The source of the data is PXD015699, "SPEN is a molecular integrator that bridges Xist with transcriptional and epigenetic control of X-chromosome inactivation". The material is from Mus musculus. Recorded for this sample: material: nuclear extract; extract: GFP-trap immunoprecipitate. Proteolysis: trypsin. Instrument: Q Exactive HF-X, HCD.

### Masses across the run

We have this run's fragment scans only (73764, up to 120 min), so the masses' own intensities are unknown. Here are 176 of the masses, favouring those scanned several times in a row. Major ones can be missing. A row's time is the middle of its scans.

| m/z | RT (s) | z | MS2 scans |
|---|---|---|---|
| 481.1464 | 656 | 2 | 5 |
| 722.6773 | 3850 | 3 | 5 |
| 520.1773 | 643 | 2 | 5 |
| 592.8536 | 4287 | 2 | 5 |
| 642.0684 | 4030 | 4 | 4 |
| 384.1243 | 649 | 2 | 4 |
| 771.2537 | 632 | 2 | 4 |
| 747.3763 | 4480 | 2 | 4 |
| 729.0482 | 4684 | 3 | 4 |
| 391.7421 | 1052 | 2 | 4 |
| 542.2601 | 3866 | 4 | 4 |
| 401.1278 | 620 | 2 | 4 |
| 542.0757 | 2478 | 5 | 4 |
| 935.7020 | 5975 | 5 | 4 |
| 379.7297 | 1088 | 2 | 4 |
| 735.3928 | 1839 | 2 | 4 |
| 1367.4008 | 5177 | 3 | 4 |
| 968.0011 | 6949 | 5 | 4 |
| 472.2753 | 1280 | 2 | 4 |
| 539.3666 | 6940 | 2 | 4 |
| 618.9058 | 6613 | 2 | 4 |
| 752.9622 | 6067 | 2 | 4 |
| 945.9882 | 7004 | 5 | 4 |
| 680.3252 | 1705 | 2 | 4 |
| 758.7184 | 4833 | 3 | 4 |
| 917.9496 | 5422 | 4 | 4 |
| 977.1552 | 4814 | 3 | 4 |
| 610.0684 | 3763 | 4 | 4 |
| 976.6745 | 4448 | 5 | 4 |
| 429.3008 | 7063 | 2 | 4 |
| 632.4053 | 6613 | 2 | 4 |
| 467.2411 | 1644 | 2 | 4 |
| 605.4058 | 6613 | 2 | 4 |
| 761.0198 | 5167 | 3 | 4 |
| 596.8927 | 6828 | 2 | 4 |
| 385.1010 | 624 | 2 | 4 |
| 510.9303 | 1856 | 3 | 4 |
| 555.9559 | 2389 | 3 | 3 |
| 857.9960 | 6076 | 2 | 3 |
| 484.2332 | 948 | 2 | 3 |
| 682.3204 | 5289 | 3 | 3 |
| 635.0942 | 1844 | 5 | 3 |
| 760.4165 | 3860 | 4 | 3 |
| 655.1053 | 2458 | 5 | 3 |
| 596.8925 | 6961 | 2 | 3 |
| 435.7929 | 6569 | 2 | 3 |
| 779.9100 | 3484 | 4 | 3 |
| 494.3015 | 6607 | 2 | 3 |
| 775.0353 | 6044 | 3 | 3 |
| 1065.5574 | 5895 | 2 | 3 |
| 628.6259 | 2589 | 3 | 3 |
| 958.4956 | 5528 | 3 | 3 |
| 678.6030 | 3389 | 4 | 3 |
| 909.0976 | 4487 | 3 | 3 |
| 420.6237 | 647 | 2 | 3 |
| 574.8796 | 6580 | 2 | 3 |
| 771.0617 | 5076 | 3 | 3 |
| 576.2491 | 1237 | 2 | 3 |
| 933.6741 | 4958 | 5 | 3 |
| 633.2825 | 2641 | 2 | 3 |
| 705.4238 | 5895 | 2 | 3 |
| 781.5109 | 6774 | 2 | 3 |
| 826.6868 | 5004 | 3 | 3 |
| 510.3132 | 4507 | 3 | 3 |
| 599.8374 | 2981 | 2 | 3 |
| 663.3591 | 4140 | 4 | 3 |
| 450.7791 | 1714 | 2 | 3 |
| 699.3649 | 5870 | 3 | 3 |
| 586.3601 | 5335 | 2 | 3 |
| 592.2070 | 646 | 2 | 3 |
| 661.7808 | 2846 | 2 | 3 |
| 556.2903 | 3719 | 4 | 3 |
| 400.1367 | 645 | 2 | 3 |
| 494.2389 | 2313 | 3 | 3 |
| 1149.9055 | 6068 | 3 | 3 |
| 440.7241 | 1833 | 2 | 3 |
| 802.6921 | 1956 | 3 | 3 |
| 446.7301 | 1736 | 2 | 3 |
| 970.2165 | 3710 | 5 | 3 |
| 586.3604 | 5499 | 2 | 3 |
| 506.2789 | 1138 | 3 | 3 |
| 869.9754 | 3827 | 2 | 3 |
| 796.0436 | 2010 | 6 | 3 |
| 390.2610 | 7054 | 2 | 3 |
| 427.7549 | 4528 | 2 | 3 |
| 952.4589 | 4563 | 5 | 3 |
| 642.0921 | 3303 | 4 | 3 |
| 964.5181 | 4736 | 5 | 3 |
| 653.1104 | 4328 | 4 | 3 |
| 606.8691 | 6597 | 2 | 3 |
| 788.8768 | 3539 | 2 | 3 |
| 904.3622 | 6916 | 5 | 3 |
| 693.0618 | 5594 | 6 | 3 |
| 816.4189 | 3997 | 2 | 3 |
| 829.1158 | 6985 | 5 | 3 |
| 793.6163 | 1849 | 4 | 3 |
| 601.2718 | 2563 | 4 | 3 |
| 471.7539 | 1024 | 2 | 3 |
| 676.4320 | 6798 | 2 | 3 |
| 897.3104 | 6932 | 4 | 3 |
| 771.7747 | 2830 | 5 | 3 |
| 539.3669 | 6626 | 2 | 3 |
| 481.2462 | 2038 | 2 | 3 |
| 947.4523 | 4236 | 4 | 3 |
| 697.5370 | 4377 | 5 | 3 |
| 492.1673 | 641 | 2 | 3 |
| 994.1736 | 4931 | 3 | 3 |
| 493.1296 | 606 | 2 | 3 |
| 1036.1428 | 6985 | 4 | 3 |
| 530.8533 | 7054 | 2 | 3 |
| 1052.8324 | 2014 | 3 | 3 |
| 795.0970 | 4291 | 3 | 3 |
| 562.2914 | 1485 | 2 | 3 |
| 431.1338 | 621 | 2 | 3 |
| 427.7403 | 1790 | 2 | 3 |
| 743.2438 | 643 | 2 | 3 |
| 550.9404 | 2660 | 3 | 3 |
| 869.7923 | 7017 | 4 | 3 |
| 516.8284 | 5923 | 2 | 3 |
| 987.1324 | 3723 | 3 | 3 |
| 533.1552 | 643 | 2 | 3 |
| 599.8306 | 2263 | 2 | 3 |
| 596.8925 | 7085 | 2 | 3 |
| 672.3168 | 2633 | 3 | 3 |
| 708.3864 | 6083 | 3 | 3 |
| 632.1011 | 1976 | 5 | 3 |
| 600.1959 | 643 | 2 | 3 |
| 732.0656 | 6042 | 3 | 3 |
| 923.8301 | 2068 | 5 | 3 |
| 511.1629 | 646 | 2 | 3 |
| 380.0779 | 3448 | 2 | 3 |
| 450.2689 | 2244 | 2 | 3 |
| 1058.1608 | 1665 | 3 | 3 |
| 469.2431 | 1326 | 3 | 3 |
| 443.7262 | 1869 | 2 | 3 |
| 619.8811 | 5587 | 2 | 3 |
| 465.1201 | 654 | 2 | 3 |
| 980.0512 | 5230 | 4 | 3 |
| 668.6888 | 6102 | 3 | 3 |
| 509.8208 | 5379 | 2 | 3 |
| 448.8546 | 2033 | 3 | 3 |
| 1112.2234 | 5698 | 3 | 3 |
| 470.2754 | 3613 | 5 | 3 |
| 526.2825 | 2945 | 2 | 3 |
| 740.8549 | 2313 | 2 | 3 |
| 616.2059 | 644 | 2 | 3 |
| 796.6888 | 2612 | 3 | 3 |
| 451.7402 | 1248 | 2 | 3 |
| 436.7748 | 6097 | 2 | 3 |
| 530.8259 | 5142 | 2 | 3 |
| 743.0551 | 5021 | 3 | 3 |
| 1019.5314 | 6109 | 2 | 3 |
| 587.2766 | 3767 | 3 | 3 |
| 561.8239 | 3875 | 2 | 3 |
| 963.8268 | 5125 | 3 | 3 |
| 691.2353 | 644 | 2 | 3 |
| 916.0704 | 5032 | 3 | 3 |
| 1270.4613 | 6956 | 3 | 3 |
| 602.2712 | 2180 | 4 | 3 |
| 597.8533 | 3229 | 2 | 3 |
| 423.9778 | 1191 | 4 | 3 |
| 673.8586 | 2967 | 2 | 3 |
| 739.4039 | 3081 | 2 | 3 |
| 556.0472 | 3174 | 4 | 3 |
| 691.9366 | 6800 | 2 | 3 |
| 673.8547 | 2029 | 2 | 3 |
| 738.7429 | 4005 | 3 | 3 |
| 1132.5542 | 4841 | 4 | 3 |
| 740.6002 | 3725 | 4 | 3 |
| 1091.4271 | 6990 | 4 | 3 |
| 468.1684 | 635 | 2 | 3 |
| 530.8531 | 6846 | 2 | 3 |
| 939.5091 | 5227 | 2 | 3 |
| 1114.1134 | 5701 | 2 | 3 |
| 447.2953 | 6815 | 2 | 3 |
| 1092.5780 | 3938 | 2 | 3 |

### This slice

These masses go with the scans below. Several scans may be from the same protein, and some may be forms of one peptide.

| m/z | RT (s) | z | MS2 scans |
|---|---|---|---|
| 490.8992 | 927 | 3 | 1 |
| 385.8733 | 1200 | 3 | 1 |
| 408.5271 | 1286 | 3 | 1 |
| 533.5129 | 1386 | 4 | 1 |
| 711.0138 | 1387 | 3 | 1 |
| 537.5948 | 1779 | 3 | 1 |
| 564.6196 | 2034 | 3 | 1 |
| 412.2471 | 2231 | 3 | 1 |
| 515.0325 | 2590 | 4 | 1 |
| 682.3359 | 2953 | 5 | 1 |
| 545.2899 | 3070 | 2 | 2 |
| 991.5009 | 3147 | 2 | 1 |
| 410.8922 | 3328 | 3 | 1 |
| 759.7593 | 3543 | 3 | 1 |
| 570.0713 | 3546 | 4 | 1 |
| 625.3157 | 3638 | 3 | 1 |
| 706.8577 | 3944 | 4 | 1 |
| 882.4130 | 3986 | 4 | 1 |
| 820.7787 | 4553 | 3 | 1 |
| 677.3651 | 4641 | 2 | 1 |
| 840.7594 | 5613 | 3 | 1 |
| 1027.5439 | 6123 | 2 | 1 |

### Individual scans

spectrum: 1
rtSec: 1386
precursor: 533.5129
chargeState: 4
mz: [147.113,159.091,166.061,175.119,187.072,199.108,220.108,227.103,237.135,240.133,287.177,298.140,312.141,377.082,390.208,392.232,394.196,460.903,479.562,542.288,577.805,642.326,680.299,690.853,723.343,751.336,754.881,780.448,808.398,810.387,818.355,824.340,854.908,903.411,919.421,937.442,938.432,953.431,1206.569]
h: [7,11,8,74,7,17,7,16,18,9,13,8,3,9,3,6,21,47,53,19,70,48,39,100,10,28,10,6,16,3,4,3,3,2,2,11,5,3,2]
Likeliest peptide: VHGEAEGAPEALGREHTSQR
Est. probability: 99%
Other contenders: n/a
Marked peaks: 175.119 y1 | 187.072 internal GE | 199.108 internal PE-CO | 227.103 internal PE | 237.135 b2 | 298.140 internal APE | 312.141 b6^2 | 390.208 y3 | 460.903 y12^3 | 542.288 y9^2 | 577.805 y10^2 | 642.326 y11^2 | 680.299 b7 | 690.853 y12^2 | 723.343 a8 | 751.336 b8 | 754.881 y14^2

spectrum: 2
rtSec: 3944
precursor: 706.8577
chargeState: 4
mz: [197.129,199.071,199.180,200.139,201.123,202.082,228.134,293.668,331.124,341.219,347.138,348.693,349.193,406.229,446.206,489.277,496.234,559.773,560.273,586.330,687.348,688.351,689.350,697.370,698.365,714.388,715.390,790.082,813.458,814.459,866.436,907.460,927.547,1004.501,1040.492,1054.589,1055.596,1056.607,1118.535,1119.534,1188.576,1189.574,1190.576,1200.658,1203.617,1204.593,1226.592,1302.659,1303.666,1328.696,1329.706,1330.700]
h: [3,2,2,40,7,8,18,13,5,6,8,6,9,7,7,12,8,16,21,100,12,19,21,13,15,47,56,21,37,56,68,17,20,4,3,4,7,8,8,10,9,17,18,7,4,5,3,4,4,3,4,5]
Likeliest peptide: unidentified

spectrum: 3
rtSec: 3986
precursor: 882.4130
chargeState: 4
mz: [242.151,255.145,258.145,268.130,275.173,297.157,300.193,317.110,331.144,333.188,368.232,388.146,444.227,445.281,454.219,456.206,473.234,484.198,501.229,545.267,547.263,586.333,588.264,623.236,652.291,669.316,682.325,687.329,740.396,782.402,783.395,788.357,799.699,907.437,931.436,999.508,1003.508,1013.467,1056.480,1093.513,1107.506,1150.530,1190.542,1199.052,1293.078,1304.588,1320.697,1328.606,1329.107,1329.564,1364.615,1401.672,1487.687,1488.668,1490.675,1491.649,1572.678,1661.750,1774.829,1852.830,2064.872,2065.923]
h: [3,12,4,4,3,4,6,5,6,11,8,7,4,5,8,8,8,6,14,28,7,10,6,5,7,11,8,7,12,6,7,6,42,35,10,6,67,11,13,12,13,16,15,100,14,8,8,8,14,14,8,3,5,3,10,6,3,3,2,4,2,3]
Likeliest peptide: ASDNLSVLAAGMPSTSYSLSSHQEWPQHPDSAR
Est. probability: 99%
Other contenders: n/a
Marked peaks: 300.193 internal LSV | 317.110 internal SDN | 331.144 internal AAGM | 333.188 y3 | 388.146 b4 | 454.219 y8^2 | 473.234 a5 | 484.198 b5-NH3 | 501.229 b5 | 545.267 y5 | 547.263 y9^2 | 588.264 b6 | 669.316 b7-H2O | 682.325 y6 | 687.329 b7 | 782.402 b8-H2O | 783.395 b8-NH3 | 799.699 y21^3 | 907.437 y8 | 931.436 y16^2 | 999.508 b11 | 1056.480 y18^2 | 1093.513 y9 | 1150.530 y20^2 | 1190.542 y21-NH3^2 | 1199.052 y21^2 | 1293.078 y23^2 | 1328.606 y24^2 | 1329.107 y24^2 iso1 | 1487.687 y12 | 1661.750 y14 | 1774.829 y15

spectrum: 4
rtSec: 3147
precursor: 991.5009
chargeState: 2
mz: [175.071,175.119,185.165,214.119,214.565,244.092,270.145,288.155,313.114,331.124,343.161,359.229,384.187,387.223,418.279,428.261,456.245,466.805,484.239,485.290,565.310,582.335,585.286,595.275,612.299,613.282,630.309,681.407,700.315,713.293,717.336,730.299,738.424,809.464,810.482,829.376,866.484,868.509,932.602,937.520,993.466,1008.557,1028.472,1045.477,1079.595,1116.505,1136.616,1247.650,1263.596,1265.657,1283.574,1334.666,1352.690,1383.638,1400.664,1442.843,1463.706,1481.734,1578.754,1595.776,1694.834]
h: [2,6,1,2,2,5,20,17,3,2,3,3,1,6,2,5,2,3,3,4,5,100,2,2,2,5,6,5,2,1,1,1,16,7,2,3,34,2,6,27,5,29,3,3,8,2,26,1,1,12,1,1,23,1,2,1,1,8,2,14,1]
Likeliest peptide: SSLVNESEGAAAGAGVPGPGVR
Est. probability: 99%
Other contenders: n/a
Marked peaks: 175.071 b2 | 175.119 y1 | 214.119 internal VN | 244.092 internal NE | 270.145 b3-H2O | 288.155 b3 | 313.114 internal NES-H2O | 331.124 internal NES | 343.161 internal VNE | 359.229 a4 | 387.223 b4 | 428.261 y4 | 456.245 internal LVNE | 484.239 b5-NH3 | 565.310 y6-NH3 | 582.335 y6 | 612.299 b6-H2O | 613.282 b6-NH3 | 630.309 b6 | 681.407 y7 | 700.315 b7-NH3 | 717.336 b7 | 738.424 y8 | 809.464 y9 | 866.484 y10 | 937.520 y11 | 1008.557 y12 | 1045.477 b11 | 1079.595 y13 | 1136.616 y14 | 1247.650 y15-H2O | 1265.657 y15 | 1283.574 b15-H2O | 1352.690 y16 | 1383.638 b16-NH3 | 1400.664 b16 | 1481.734 y17 | 1578.754 y18-NH3 | 1595.776 y18 | 1694.834 y19

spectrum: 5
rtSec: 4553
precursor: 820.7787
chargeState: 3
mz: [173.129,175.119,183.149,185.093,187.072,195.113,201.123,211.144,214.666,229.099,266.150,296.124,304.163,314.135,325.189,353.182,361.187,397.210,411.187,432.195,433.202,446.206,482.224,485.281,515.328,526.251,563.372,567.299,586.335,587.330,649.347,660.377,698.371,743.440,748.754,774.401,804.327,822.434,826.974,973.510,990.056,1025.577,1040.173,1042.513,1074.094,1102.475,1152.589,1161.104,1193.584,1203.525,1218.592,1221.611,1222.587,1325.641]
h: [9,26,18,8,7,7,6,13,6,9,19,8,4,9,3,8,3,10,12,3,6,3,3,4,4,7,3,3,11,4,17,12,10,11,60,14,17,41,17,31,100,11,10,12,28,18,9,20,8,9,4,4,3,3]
Likeliest peptide: [Acetyl]-SSPPAPGTAGPTSPSVALTNLALRR
Est. probability: 60%
Other contenders: something unlisted (confidence 40%)
Marked peaks: 175.119 y1 | 266.150 internal PPA | 296.124 b3-H2O | 314.135 b3 | 353.182 internal SPPA | 411.187 b4 | 482.224 b5 | 748.754 y23^3 | 826.974 y16^2 | 990.056 y20^2 | 1025.577 y21^2 | 1074.094 y22^2

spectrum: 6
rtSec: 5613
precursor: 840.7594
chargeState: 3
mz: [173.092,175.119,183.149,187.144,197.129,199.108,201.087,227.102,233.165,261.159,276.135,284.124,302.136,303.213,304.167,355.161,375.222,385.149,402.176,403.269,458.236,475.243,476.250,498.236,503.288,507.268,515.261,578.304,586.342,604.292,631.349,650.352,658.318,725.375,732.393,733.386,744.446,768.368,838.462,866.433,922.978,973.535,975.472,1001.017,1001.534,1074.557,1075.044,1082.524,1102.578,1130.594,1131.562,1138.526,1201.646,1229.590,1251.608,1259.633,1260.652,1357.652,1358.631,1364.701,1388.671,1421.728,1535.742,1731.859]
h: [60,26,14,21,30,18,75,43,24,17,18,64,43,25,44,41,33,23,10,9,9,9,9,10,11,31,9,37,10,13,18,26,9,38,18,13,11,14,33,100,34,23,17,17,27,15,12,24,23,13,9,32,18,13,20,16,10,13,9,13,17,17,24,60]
Likeliest peptide: AETAFGVLPVFEEETHIFQKDI
Est. probability: 99%
Other contenders: n/a
Marked peaks: 173.092 a2 | 197.129 internal PV | 201.087 b2 | 233.165 internal IF-CO | 261.159 internal IF | 276.135 internal FQ | 284.124 b3-H2O | 302.136 b3 | 304.167 internal FGV | 355.161 b4-H2O | 375.222 y3 | 503.288 y4 | 650.352 y5 | 658.318 b7-H2O | 768.368 y12^2 | 866.433 y14^2 | 922.978 y15^2 | 1001.017 y17^2 | 1001.534 y8 | 1074.557 y18^2 | 1130.594 y9 | 1259.633 y10 | 1388.671 y11 | 1535.742 y12 | 1731.859 y14

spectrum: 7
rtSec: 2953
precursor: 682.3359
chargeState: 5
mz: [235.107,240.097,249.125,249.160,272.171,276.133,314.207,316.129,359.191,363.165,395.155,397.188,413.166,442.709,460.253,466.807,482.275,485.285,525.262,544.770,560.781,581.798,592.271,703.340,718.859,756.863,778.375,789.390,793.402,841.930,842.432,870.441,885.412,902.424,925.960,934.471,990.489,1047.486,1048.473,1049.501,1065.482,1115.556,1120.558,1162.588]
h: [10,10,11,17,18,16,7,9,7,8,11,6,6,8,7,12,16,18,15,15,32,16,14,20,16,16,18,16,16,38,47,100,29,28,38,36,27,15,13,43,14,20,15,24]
Likeliest peptide: QEATLSGSQYISFQQGPSMALHSGLHHRPDK
Est. probability: 90%
Other contenders: n/a
Marked peaks: 235.107 internal SF | 240.097 b2-H2O | 276.133 internal FQ | 359.191 y3 | 363.165 internal SFQ | 413.166 b4-NH3 | 525.262 b5-H2O | 793.402 y14^2 | 841.930 y15^2 | 842.432 y15^2 iso1 | 870.441 y16^2 | 902.424 b9 | 925.960 y17-NH3^2 | 934.471 y17^2 | 1047.486 b10-H2O | 1049.501 b29^3 | 1065.482 b10 | 1115.556 y20^2

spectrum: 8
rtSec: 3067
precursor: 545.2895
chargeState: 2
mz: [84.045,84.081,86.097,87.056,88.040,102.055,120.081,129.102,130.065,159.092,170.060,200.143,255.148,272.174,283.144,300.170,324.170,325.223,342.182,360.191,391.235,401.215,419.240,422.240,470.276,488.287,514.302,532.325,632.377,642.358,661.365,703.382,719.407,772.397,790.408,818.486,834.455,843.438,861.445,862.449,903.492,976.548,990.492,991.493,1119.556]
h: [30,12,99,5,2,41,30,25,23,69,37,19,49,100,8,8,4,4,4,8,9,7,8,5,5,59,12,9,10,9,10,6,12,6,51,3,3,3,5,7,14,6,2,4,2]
Likeliest peptide: WLSSQPPFK
Est. probability: 99%
Other contenders: n/a
Marked peaks: 84.045 imm. Q-NH3 | 84.081 imm. K-NH3 | 86.097 imm. L/I | 120.081 imm. F | 129.102 y1-H2O | 159.092 imm. W | 272.174 a2 | 300.170 b2 | 342.182 internal PPF | 391.235 y3 | 470.276 y4-H2O | 488.287 y4 | 703.382 y6 | 772.397 y7-H2O | 790.408 y7 | 903.492 y8

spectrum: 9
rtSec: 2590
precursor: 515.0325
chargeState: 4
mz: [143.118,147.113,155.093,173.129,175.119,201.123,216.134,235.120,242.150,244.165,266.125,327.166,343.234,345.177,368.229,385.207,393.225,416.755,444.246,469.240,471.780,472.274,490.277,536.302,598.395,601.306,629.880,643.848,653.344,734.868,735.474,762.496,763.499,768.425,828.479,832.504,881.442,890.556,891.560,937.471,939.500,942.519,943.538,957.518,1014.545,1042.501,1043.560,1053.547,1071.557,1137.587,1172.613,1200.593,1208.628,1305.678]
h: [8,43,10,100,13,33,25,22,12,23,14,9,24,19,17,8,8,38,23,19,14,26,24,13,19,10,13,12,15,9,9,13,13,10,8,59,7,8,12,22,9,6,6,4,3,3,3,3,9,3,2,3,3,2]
Likeliest peptide: SILFKYPASLPDSHKEPK
Est. probability: 90%
Other contenders: n/a
Marked peaks: 147.113 y1 | 173.129 a2 | 201.123 b2 | 242.150 y4-H2O^2 | 244.165 y2 | 469.240 y8^2 | 653.344 y12^2 | 734.868 y13^2 | 937.471 y8 | 1137.587 y10 | 1208.628 y11 | 1305.678 y12
Probably co-isolated: SKEVINRPFTNESLQPHALAPVK, 5+, precursor 515.89. Ions: 216.134 b2 | 343.234 y3 | 345.177 b3 | 444.246 b4 | 598.395 y6 | 832.504 y8

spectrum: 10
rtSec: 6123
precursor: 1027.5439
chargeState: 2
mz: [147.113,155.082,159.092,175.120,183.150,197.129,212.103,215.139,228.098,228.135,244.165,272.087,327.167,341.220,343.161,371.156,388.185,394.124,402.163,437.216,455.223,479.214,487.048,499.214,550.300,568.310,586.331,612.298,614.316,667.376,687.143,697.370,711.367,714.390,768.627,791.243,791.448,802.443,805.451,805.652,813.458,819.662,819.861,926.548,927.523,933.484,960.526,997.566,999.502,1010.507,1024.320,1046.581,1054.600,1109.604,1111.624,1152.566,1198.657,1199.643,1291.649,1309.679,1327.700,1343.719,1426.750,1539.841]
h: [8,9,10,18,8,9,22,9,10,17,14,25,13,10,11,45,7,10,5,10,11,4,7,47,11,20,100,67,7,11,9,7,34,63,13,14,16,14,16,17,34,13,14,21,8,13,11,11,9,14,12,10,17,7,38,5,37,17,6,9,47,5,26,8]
Likeliest peptide: not identified

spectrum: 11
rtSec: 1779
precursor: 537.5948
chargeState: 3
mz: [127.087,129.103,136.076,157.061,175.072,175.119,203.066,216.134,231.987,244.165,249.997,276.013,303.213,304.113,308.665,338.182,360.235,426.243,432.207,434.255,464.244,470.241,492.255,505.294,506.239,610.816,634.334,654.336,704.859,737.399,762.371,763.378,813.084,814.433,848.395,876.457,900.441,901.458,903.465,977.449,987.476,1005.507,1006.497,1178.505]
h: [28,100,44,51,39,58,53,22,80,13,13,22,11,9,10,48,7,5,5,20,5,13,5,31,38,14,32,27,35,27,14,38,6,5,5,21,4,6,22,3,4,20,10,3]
Likeliest peptide: SDTSSKEIEEAMKR
Est. probability: 99%
Other contenders: n/a
Marked peaks: 175.072 a2 | 175.119 y1 | 203.066 b2 | 216.134 internal SK | 303.213 y2 | 304.113 b3 | 308.665 y5-H2O^2 | 432.207 internal SSKE | 434.255 y3 | 470.241 y12^3 | 505.294 y4 | 610.816 y10^2 | 634.334 y5 | 654.336 y11^2 | 704.859 y12^2 | 762.371 y13^2 | 763.378 y6 | 848.395 b8 | 876.457 y7 | 977.449 b9 | 987.476 y8-H2O | 1005.507 y8

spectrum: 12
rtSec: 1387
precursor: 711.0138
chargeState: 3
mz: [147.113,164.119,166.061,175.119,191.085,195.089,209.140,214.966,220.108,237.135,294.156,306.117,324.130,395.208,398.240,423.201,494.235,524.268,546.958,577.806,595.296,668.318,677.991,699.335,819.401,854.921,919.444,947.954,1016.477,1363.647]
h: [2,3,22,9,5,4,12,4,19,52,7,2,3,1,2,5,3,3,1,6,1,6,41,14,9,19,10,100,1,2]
The same neutral mass as scan 1, at another charge and at about the same time. The peaks in common include that scan's b2, y1 and y10^2.
Likeliest peptide: VHGEAEGAPEALGREHTSQR
Est. probability: 90%
Other contenders: n/a
Marked peaks: 175.119 y1 | 195.089 internal HG | 209.140 a2 | 237.135 b2 | 294.156 b3 | 306.117 internal HGE-H2O | 324.130 internal HGE | 423.201 b4 | 494.235 b5 | 577.806 y10^2 | 677.991 y19^3 | 819.401 y15^2 | 854.921 y16^2 | 919.444 y17^2 | 947.954 y18^2 | 1016.477 y19^2

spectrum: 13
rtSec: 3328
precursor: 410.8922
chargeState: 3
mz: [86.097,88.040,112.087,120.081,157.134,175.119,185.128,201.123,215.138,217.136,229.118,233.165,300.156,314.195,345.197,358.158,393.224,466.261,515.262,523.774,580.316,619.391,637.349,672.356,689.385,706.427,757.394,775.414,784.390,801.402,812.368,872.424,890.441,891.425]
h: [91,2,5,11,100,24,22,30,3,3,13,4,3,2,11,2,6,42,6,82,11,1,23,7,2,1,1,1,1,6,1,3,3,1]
Likeliest peptide: ALDLENIMRR
Est. probability: 99%
Other contenders: n/a
Marked peaks: 86.097 imm. L/I | 88.040 imm. D | 112.087 imm. R-NH3 | 157.134 a2 | 175.119 y1 | 185.128 b2 | 201.123 internal LD-CO | 229.118 internal LD | 300.156 b3 | 314.195 y2-NH3 | 345.197 y5^2 | 358.158 internal DLE | 466.261 y7^2 | 515.262 y8-NH3^2 | 523.774 y8^2 | 580.316 y9^2 | 672.356 y5-NH3 | 689.385 y5 | 801.402 y6-NH3

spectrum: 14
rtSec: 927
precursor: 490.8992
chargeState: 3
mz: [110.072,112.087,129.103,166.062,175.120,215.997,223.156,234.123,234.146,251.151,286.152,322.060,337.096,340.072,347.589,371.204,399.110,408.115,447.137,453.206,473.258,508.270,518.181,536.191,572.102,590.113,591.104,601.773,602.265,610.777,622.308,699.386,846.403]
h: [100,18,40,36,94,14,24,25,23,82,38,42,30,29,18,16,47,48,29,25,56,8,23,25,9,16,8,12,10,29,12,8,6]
Likeliest peptide: LHSSEASHNHHSK
Est. probability: 99%
Other contenders: n/a
Marked peaks: 110.072 imm. H | 129.103 y1-H2O | 223.156 a2 | 234.146 y2 | 251.151 b2 | 371.204 y3 | 453.206 y12^3 | 508.270 y4 | 601.773 y11-H2O^2 | 602.265 y11-NH3^2 | 610.777 y11^2 | 622.308 y5 | 846.403 y7

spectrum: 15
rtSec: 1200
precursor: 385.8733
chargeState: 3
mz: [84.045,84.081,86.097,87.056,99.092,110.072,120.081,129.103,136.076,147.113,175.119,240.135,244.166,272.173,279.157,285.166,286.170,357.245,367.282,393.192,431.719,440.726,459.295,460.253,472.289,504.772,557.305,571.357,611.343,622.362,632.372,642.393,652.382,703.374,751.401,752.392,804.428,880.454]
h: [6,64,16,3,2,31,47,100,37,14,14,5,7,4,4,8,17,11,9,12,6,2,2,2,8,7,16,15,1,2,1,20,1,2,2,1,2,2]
Likeliest peptide: FKEEYKSPK
Est. probability: 99%
Other contenders: n/a
Marked peaks: 84.045 imm. E-H2O | 84.081 imm. K-NH3 | 120.081 imm. F | 129.103 y1-H2O | 136.076 imm. Y | 147.113 y1 | 244.166 y2 | 431.719 y7-H2O^2 | 440.726 y7^2 | 459.295 y4 | 504.772 y8^2 | 622.362 y5 | 751.401 y6 | 880.454 y7

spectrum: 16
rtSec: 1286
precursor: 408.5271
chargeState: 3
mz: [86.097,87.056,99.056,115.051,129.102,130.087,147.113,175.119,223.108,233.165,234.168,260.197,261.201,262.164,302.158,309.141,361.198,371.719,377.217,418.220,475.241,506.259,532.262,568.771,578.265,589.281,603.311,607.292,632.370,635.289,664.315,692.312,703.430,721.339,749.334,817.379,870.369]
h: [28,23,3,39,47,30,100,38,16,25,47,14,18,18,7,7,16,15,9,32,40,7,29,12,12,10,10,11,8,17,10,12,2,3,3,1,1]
Likeliest peptide: SYRGGGGGGGGWR
Est. probability: 99%
Other contenders: n/a
Marked peaks: 175.119 y1 | 223.108 a2 | 309.141 b7-H2O^2 | 361.198 y2 | 418.220 y3 | 475.241 y4 | 532.262 y5 | 568.771 y12^2 | 578.265 b6 | 589.281 y6 | 607.292 a7 | 635.289 b7 | 664.315 a8 | 692.312 b8 | 721.339 a9 | 749.334 b9

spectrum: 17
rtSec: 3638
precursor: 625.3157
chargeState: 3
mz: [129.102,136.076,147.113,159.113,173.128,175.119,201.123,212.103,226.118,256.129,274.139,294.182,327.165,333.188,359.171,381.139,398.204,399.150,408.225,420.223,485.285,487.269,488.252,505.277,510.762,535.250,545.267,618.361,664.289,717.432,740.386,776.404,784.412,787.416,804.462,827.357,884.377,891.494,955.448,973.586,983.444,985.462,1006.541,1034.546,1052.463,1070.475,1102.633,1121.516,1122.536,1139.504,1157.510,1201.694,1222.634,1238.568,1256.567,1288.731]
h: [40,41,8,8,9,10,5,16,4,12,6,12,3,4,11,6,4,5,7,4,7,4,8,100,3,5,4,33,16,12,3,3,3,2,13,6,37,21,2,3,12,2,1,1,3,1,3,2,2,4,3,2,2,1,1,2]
Likeliest peptide: KYQDEYGVSSVIPNFK
Est. probability: 99%
Other contenders: n/a
Marked peaks: 129.102 y1-H2O | 136.076 imm. Y | 147.113 y1 | 212.103 internal PN | 256.129 internal VSS-H2O | 274.139 internal VSS | 294.182 y2 | 359.171 internal PNF | 408.225 y3 | 420.223 b3 | 487.269 y9-NH3^2 | 488.252 y4-NH3 | 505.277 y4 | 535.250 b4 | 618.361 y5 | 664.289 b5 | 717.432 y6 | 804.462 y7 | 827.357 b6 | 884.377 b7 | 891.494 y8 | 955.448 a8 | 983.444 b8 | 1052.463 b9-H2O | 1070.475 b9 | 1139.504 b10-H2O | 1157.510 b10 | 1238.568 b11-H2O

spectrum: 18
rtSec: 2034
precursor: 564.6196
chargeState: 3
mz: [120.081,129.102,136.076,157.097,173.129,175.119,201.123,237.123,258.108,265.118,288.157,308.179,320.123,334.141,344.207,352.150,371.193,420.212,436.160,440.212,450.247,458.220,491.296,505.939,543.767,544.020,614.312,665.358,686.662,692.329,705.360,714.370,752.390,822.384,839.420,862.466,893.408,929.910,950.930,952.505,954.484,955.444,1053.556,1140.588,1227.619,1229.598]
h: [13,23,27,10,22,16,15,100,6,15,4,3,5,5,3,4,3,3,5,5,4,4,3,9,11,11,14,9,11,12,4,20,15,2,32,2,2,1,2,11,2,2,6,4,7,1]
Likeliest peptide: TYSLSSTLSSSSSTRK
Est. probability: 99%
Other contenders: n/a
Marked peaks: 129.102 y1-H2O | 136.076 imm. Y | 173.129 internal SL-CO | 201.123 internal SL | 237.123 a2 | 265.118 b2 | 288.157 internal SLS | 334.141 b3-H2O | 352.150 b3 | 420.212 y8^2 | 491.296 y4 | 614.312 y12^2 | 665.358 y6 | 705.360 y14-H2O^2 | 714.370 y14^2 | 752.390 y7 | 839.420 y8 | 952.505 y9 | 1053.556 y10 | 1140.588 y11 | 1227.619 y12

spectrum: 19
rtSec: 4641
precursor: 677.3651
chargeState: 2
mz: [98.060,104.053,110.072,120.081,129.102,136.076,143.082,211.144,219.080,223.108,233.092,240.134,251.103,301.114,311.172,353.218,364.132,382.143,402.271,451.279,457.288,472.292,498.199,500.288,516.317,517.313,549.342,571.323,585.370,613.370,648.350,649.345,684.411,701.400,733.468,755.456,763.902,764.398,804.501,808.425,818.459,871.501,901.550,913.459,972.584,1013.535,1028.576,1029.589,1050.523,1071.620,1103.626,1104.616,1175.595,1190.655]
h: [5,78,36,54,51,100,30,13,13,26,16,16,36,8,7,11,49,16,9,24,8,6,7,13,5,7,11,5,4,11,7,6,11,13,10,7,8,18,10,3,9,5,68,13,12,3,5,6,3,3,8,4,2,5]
Likeliest peptide: YSMAPAALFLAAK
Est. probability: 99%
Other contenders: n/a
Marked peaks: 104.053 imm. M | 120.081 imm. F | 129.102 y1-H2O | 136.076 imm. Y | 143.082 internal AA | 219.080 internal SM | 223.108 a2 | 233.092 b2-H2O | 240.134 internal APA | 251.103 b2 | 311.172 internal APAA | 353.218 internal PAAL | 364.132 b3-H2O | 382.143 b3 | 402.271 y4 | 451.279 y9^2 | 500.288 internal PAALF | 549.342 y5 | 613.370 internal PAALFL | 733.468 y7 | 804.501 y8 | 901.550 y9 | 972.584 y10 | 1103.626 y11 | 1190.655 y12

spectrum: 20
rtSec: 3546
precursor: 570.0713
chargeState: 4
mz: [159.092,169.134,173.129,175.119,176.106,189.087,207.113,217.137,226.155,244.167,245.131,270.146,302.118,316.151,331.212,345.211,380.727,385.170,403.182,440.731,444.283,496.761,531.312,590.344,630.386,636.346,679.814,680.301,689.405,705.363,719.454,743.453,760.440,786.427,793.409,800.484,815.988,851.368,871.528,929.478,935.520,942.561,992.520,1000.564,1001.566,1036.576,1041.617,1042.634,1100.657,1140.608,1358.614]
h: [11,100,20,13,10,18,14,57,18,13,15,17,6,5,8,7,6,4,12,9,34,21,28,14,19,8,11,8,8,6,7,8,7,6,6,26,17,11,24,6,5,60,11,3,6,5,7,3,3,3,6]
Likeliest peptide: LMSTVDPKLNHVAAGLVSPSLK
Est. probability: 90%
Other contenders: n/a
Marked peaks: 217.137 a2 | 245.131 b2 | 316.151 internal TVD | 403.182 internal STVD | 444.283 y4 | 531.312 y5 | 590.344 internal PKLNH | 630.386 y6 | 689.405 internal PKLNHV | 743.453 y7 | 800.484 y8 | 815.988 y16^2 | 871.528 y9 | 942.561 y10 | 1041.617 y11

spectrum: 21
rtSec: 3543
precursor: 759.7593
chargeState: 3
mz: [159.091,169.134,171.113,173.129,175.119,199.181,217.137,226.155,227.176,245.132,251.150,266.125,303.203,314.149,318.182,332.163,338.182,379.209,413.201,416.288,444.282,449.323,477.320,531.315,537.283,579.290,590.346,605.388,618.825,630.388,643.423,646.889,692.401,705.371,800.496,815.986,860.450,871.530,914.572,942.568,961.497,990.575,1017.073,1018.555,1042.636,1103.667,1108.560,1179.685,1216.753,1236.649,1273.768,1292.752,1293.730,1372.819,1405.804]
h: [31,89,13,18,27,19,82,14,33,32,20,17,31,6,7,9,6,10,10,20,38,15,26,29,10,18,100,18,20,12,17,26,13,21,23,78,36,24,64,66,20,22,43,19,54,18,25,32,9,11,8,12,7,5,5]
Same neutral mass as scan 20, in a different charge state and at about the same time. Recurring here: that scan's b2, y4, y5, y6, y8, y9, y10 and y16^2.
Likeliest peptide: LMSTVDPKLNHVAAGLVSPSLK
Est. probability: 99%
Other contenders: n/a
Marked peaks: 217.137 a2 | 245.132 b2 | 314.149 b3-H2O | 332.163 b3 | 379.209 internal HVAA | 413.201 internal TVDP | 444.282 y4 | 531.315 y5 | 590.346 internal PKLNH | 618.825 b11^2 | 630.388 y6 | 800.496 y8 | 815.986 y16^2 | 871.530 y9 | 942.568 y10 | 1017.073 y20^2 | 1236.649 b11 | 1292.752 y13 | 1405.804 y14
Probably co-isolated: LLIHQSLAGGIIGVK, 2+, precursor 759.97. Ions: 227.176 b2 | 303.203 y3 | 416.288 y4 | 477.320 b4 | 914.572 y10 | 990.575 b10 | 1179.685 y12 | 1273.768 b13

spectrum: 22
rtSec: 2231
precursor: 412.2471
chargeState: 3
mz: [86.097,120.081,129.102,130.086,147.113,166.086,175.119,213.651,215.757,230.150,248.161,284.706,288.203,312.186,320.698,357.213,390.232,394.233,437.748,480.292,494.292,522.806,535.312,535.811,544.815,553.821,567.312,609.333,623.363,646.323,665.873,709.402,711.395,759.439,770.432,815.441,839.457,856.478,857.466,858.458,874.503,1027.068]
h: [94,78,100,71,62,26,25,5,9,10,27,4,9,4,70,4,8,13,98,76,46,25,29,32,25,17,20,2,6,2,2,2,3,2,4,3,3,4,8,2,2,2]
Likeliest peptide: RIRVDFSITK
Est. probability: 99%
Other contenders: n/a
Marked peaks: 86.097 imm. L/I | 120.081 imm. F | 129.102 y1-H2O | 130.086 y1-NH3 | 147.113 y1 | 213.651 b3^2 | 230.150 y2-H2O | 248.161 y2 | 312.186 b5-NH3^2 | 320.698 b5^2 | 394.233 b6^2 | 437.748 b7^2 | 494.292 b8^2 | 535.811 b9-H2O^2 | 544.815 b9^2 | 623.363 b5-NH3 | 770.432 b6-NH3 | 856.478 b7-H2O | 857.466 b7-NH3

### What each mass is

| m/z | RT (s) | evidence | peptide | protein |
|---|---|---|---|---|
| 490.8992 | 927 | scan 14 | LHSSEASHNHHSK | Ccnt2 |
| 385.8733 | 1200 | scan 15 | FKEEYKSPK | Xrn1 |
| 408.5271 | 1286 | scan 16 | SYRGGGGGGGGWR | Tra2b |
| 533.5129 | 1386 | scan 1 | VHGEAEGAPEALGREHTSQR | Tcf7 |
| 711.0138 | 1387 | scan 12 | VHGEAEGAPEALGREHTSQR | Tcf7 |
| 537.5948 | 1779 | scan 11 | SDTSSKEIEEAMKR | Srsf11 |
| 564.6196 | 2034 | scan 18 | TYSLSSTLSSSSSTRK | Ccnt1 |
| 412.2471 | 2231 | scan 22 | RIRVDFSITK | Tra2b |
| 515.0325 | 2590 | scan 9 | SILFKYPASLPDSHKEPK | Haus6 |
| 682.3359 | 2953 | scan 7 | QEATLSGSQYISFQQGPSMALHSGLHHRPDK | Ccnt2 |
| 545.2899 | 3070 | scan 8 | WLSSQPPFK | Ccnt1 |
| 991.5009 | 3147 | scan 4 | SSLVNESEGAAAGAGVPGPGVR | Tcf7 |
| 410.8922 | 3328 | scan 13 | ALDLENIMRR | Rnf138 |
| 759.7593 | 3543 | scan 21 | LMSTVDPKLNHVAAGLVSPSLK | Srsf11 |
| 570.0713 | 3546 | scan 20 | LMSTVDPKLNHVAAGLVSPSLK | Srsf11 |
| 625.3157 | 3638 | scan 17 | KYQDEYGVSSVIPNFK | Rnf138 |
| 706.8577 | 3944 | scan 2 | no label | - |
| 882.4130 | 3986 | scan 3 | ASDNLSVLAAGMPSTSYSLSSHQEWPQHPDSAR | Ccnt2 |
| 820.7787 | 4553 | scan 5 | [Acetyl]-SSPPAPGTAGPTSPSVALTNLALRR (uncertain) | Srsf11, if the peptide is right |
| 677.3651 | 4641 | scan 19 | YSMAPAALFLAAK | Ccnt1 |
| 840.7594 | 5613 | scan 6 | AETAFGVLPVFEEETHIFQKDI | Nexmif |
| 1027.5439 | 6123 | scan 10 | no label | - |

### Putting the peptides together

- Scans 1, 4 and 12: 2 peptides of Transcription factor 7 (Tcf7, Q00417). These scans cover residues 53-94 of its 419 residues.
- Scans 3, 7 and 14: 3 peptides of Cyclin-T2 (Ccnt2, Q7TQK0). These scans cover residues 325-357, 366-396 and 615-627 of its 723 residues.
- Scans 8, 18 and 19: 3 peptides of Cyclin-T1 (Ccnt1, Q9QWV9). These scans cover residues 81-93, 334-342 and 557-572 of its 724 residues.
- Scans 11, 20 and 21: 2 peptides of Serine and arginine-rich splicing factor 11 (Srsf11, E9Q6E5). These scans cover residues 218-253 of its 511 residues. Scan 5 may belong here too.
- Scans 13 and 17: 2 peptides of E3 ubiquitin-protein ligase RNF138 (Rnf138, Q9CQE0). These scans cover residues 72-81 and 107-122 of its 245 residues.
- Scans 16 and 22: 2 peptides of Transformer-2 protein homolog beta (Tra2b, P62996). These scans cover residues 188-197 and 239-251 of its 288 residues.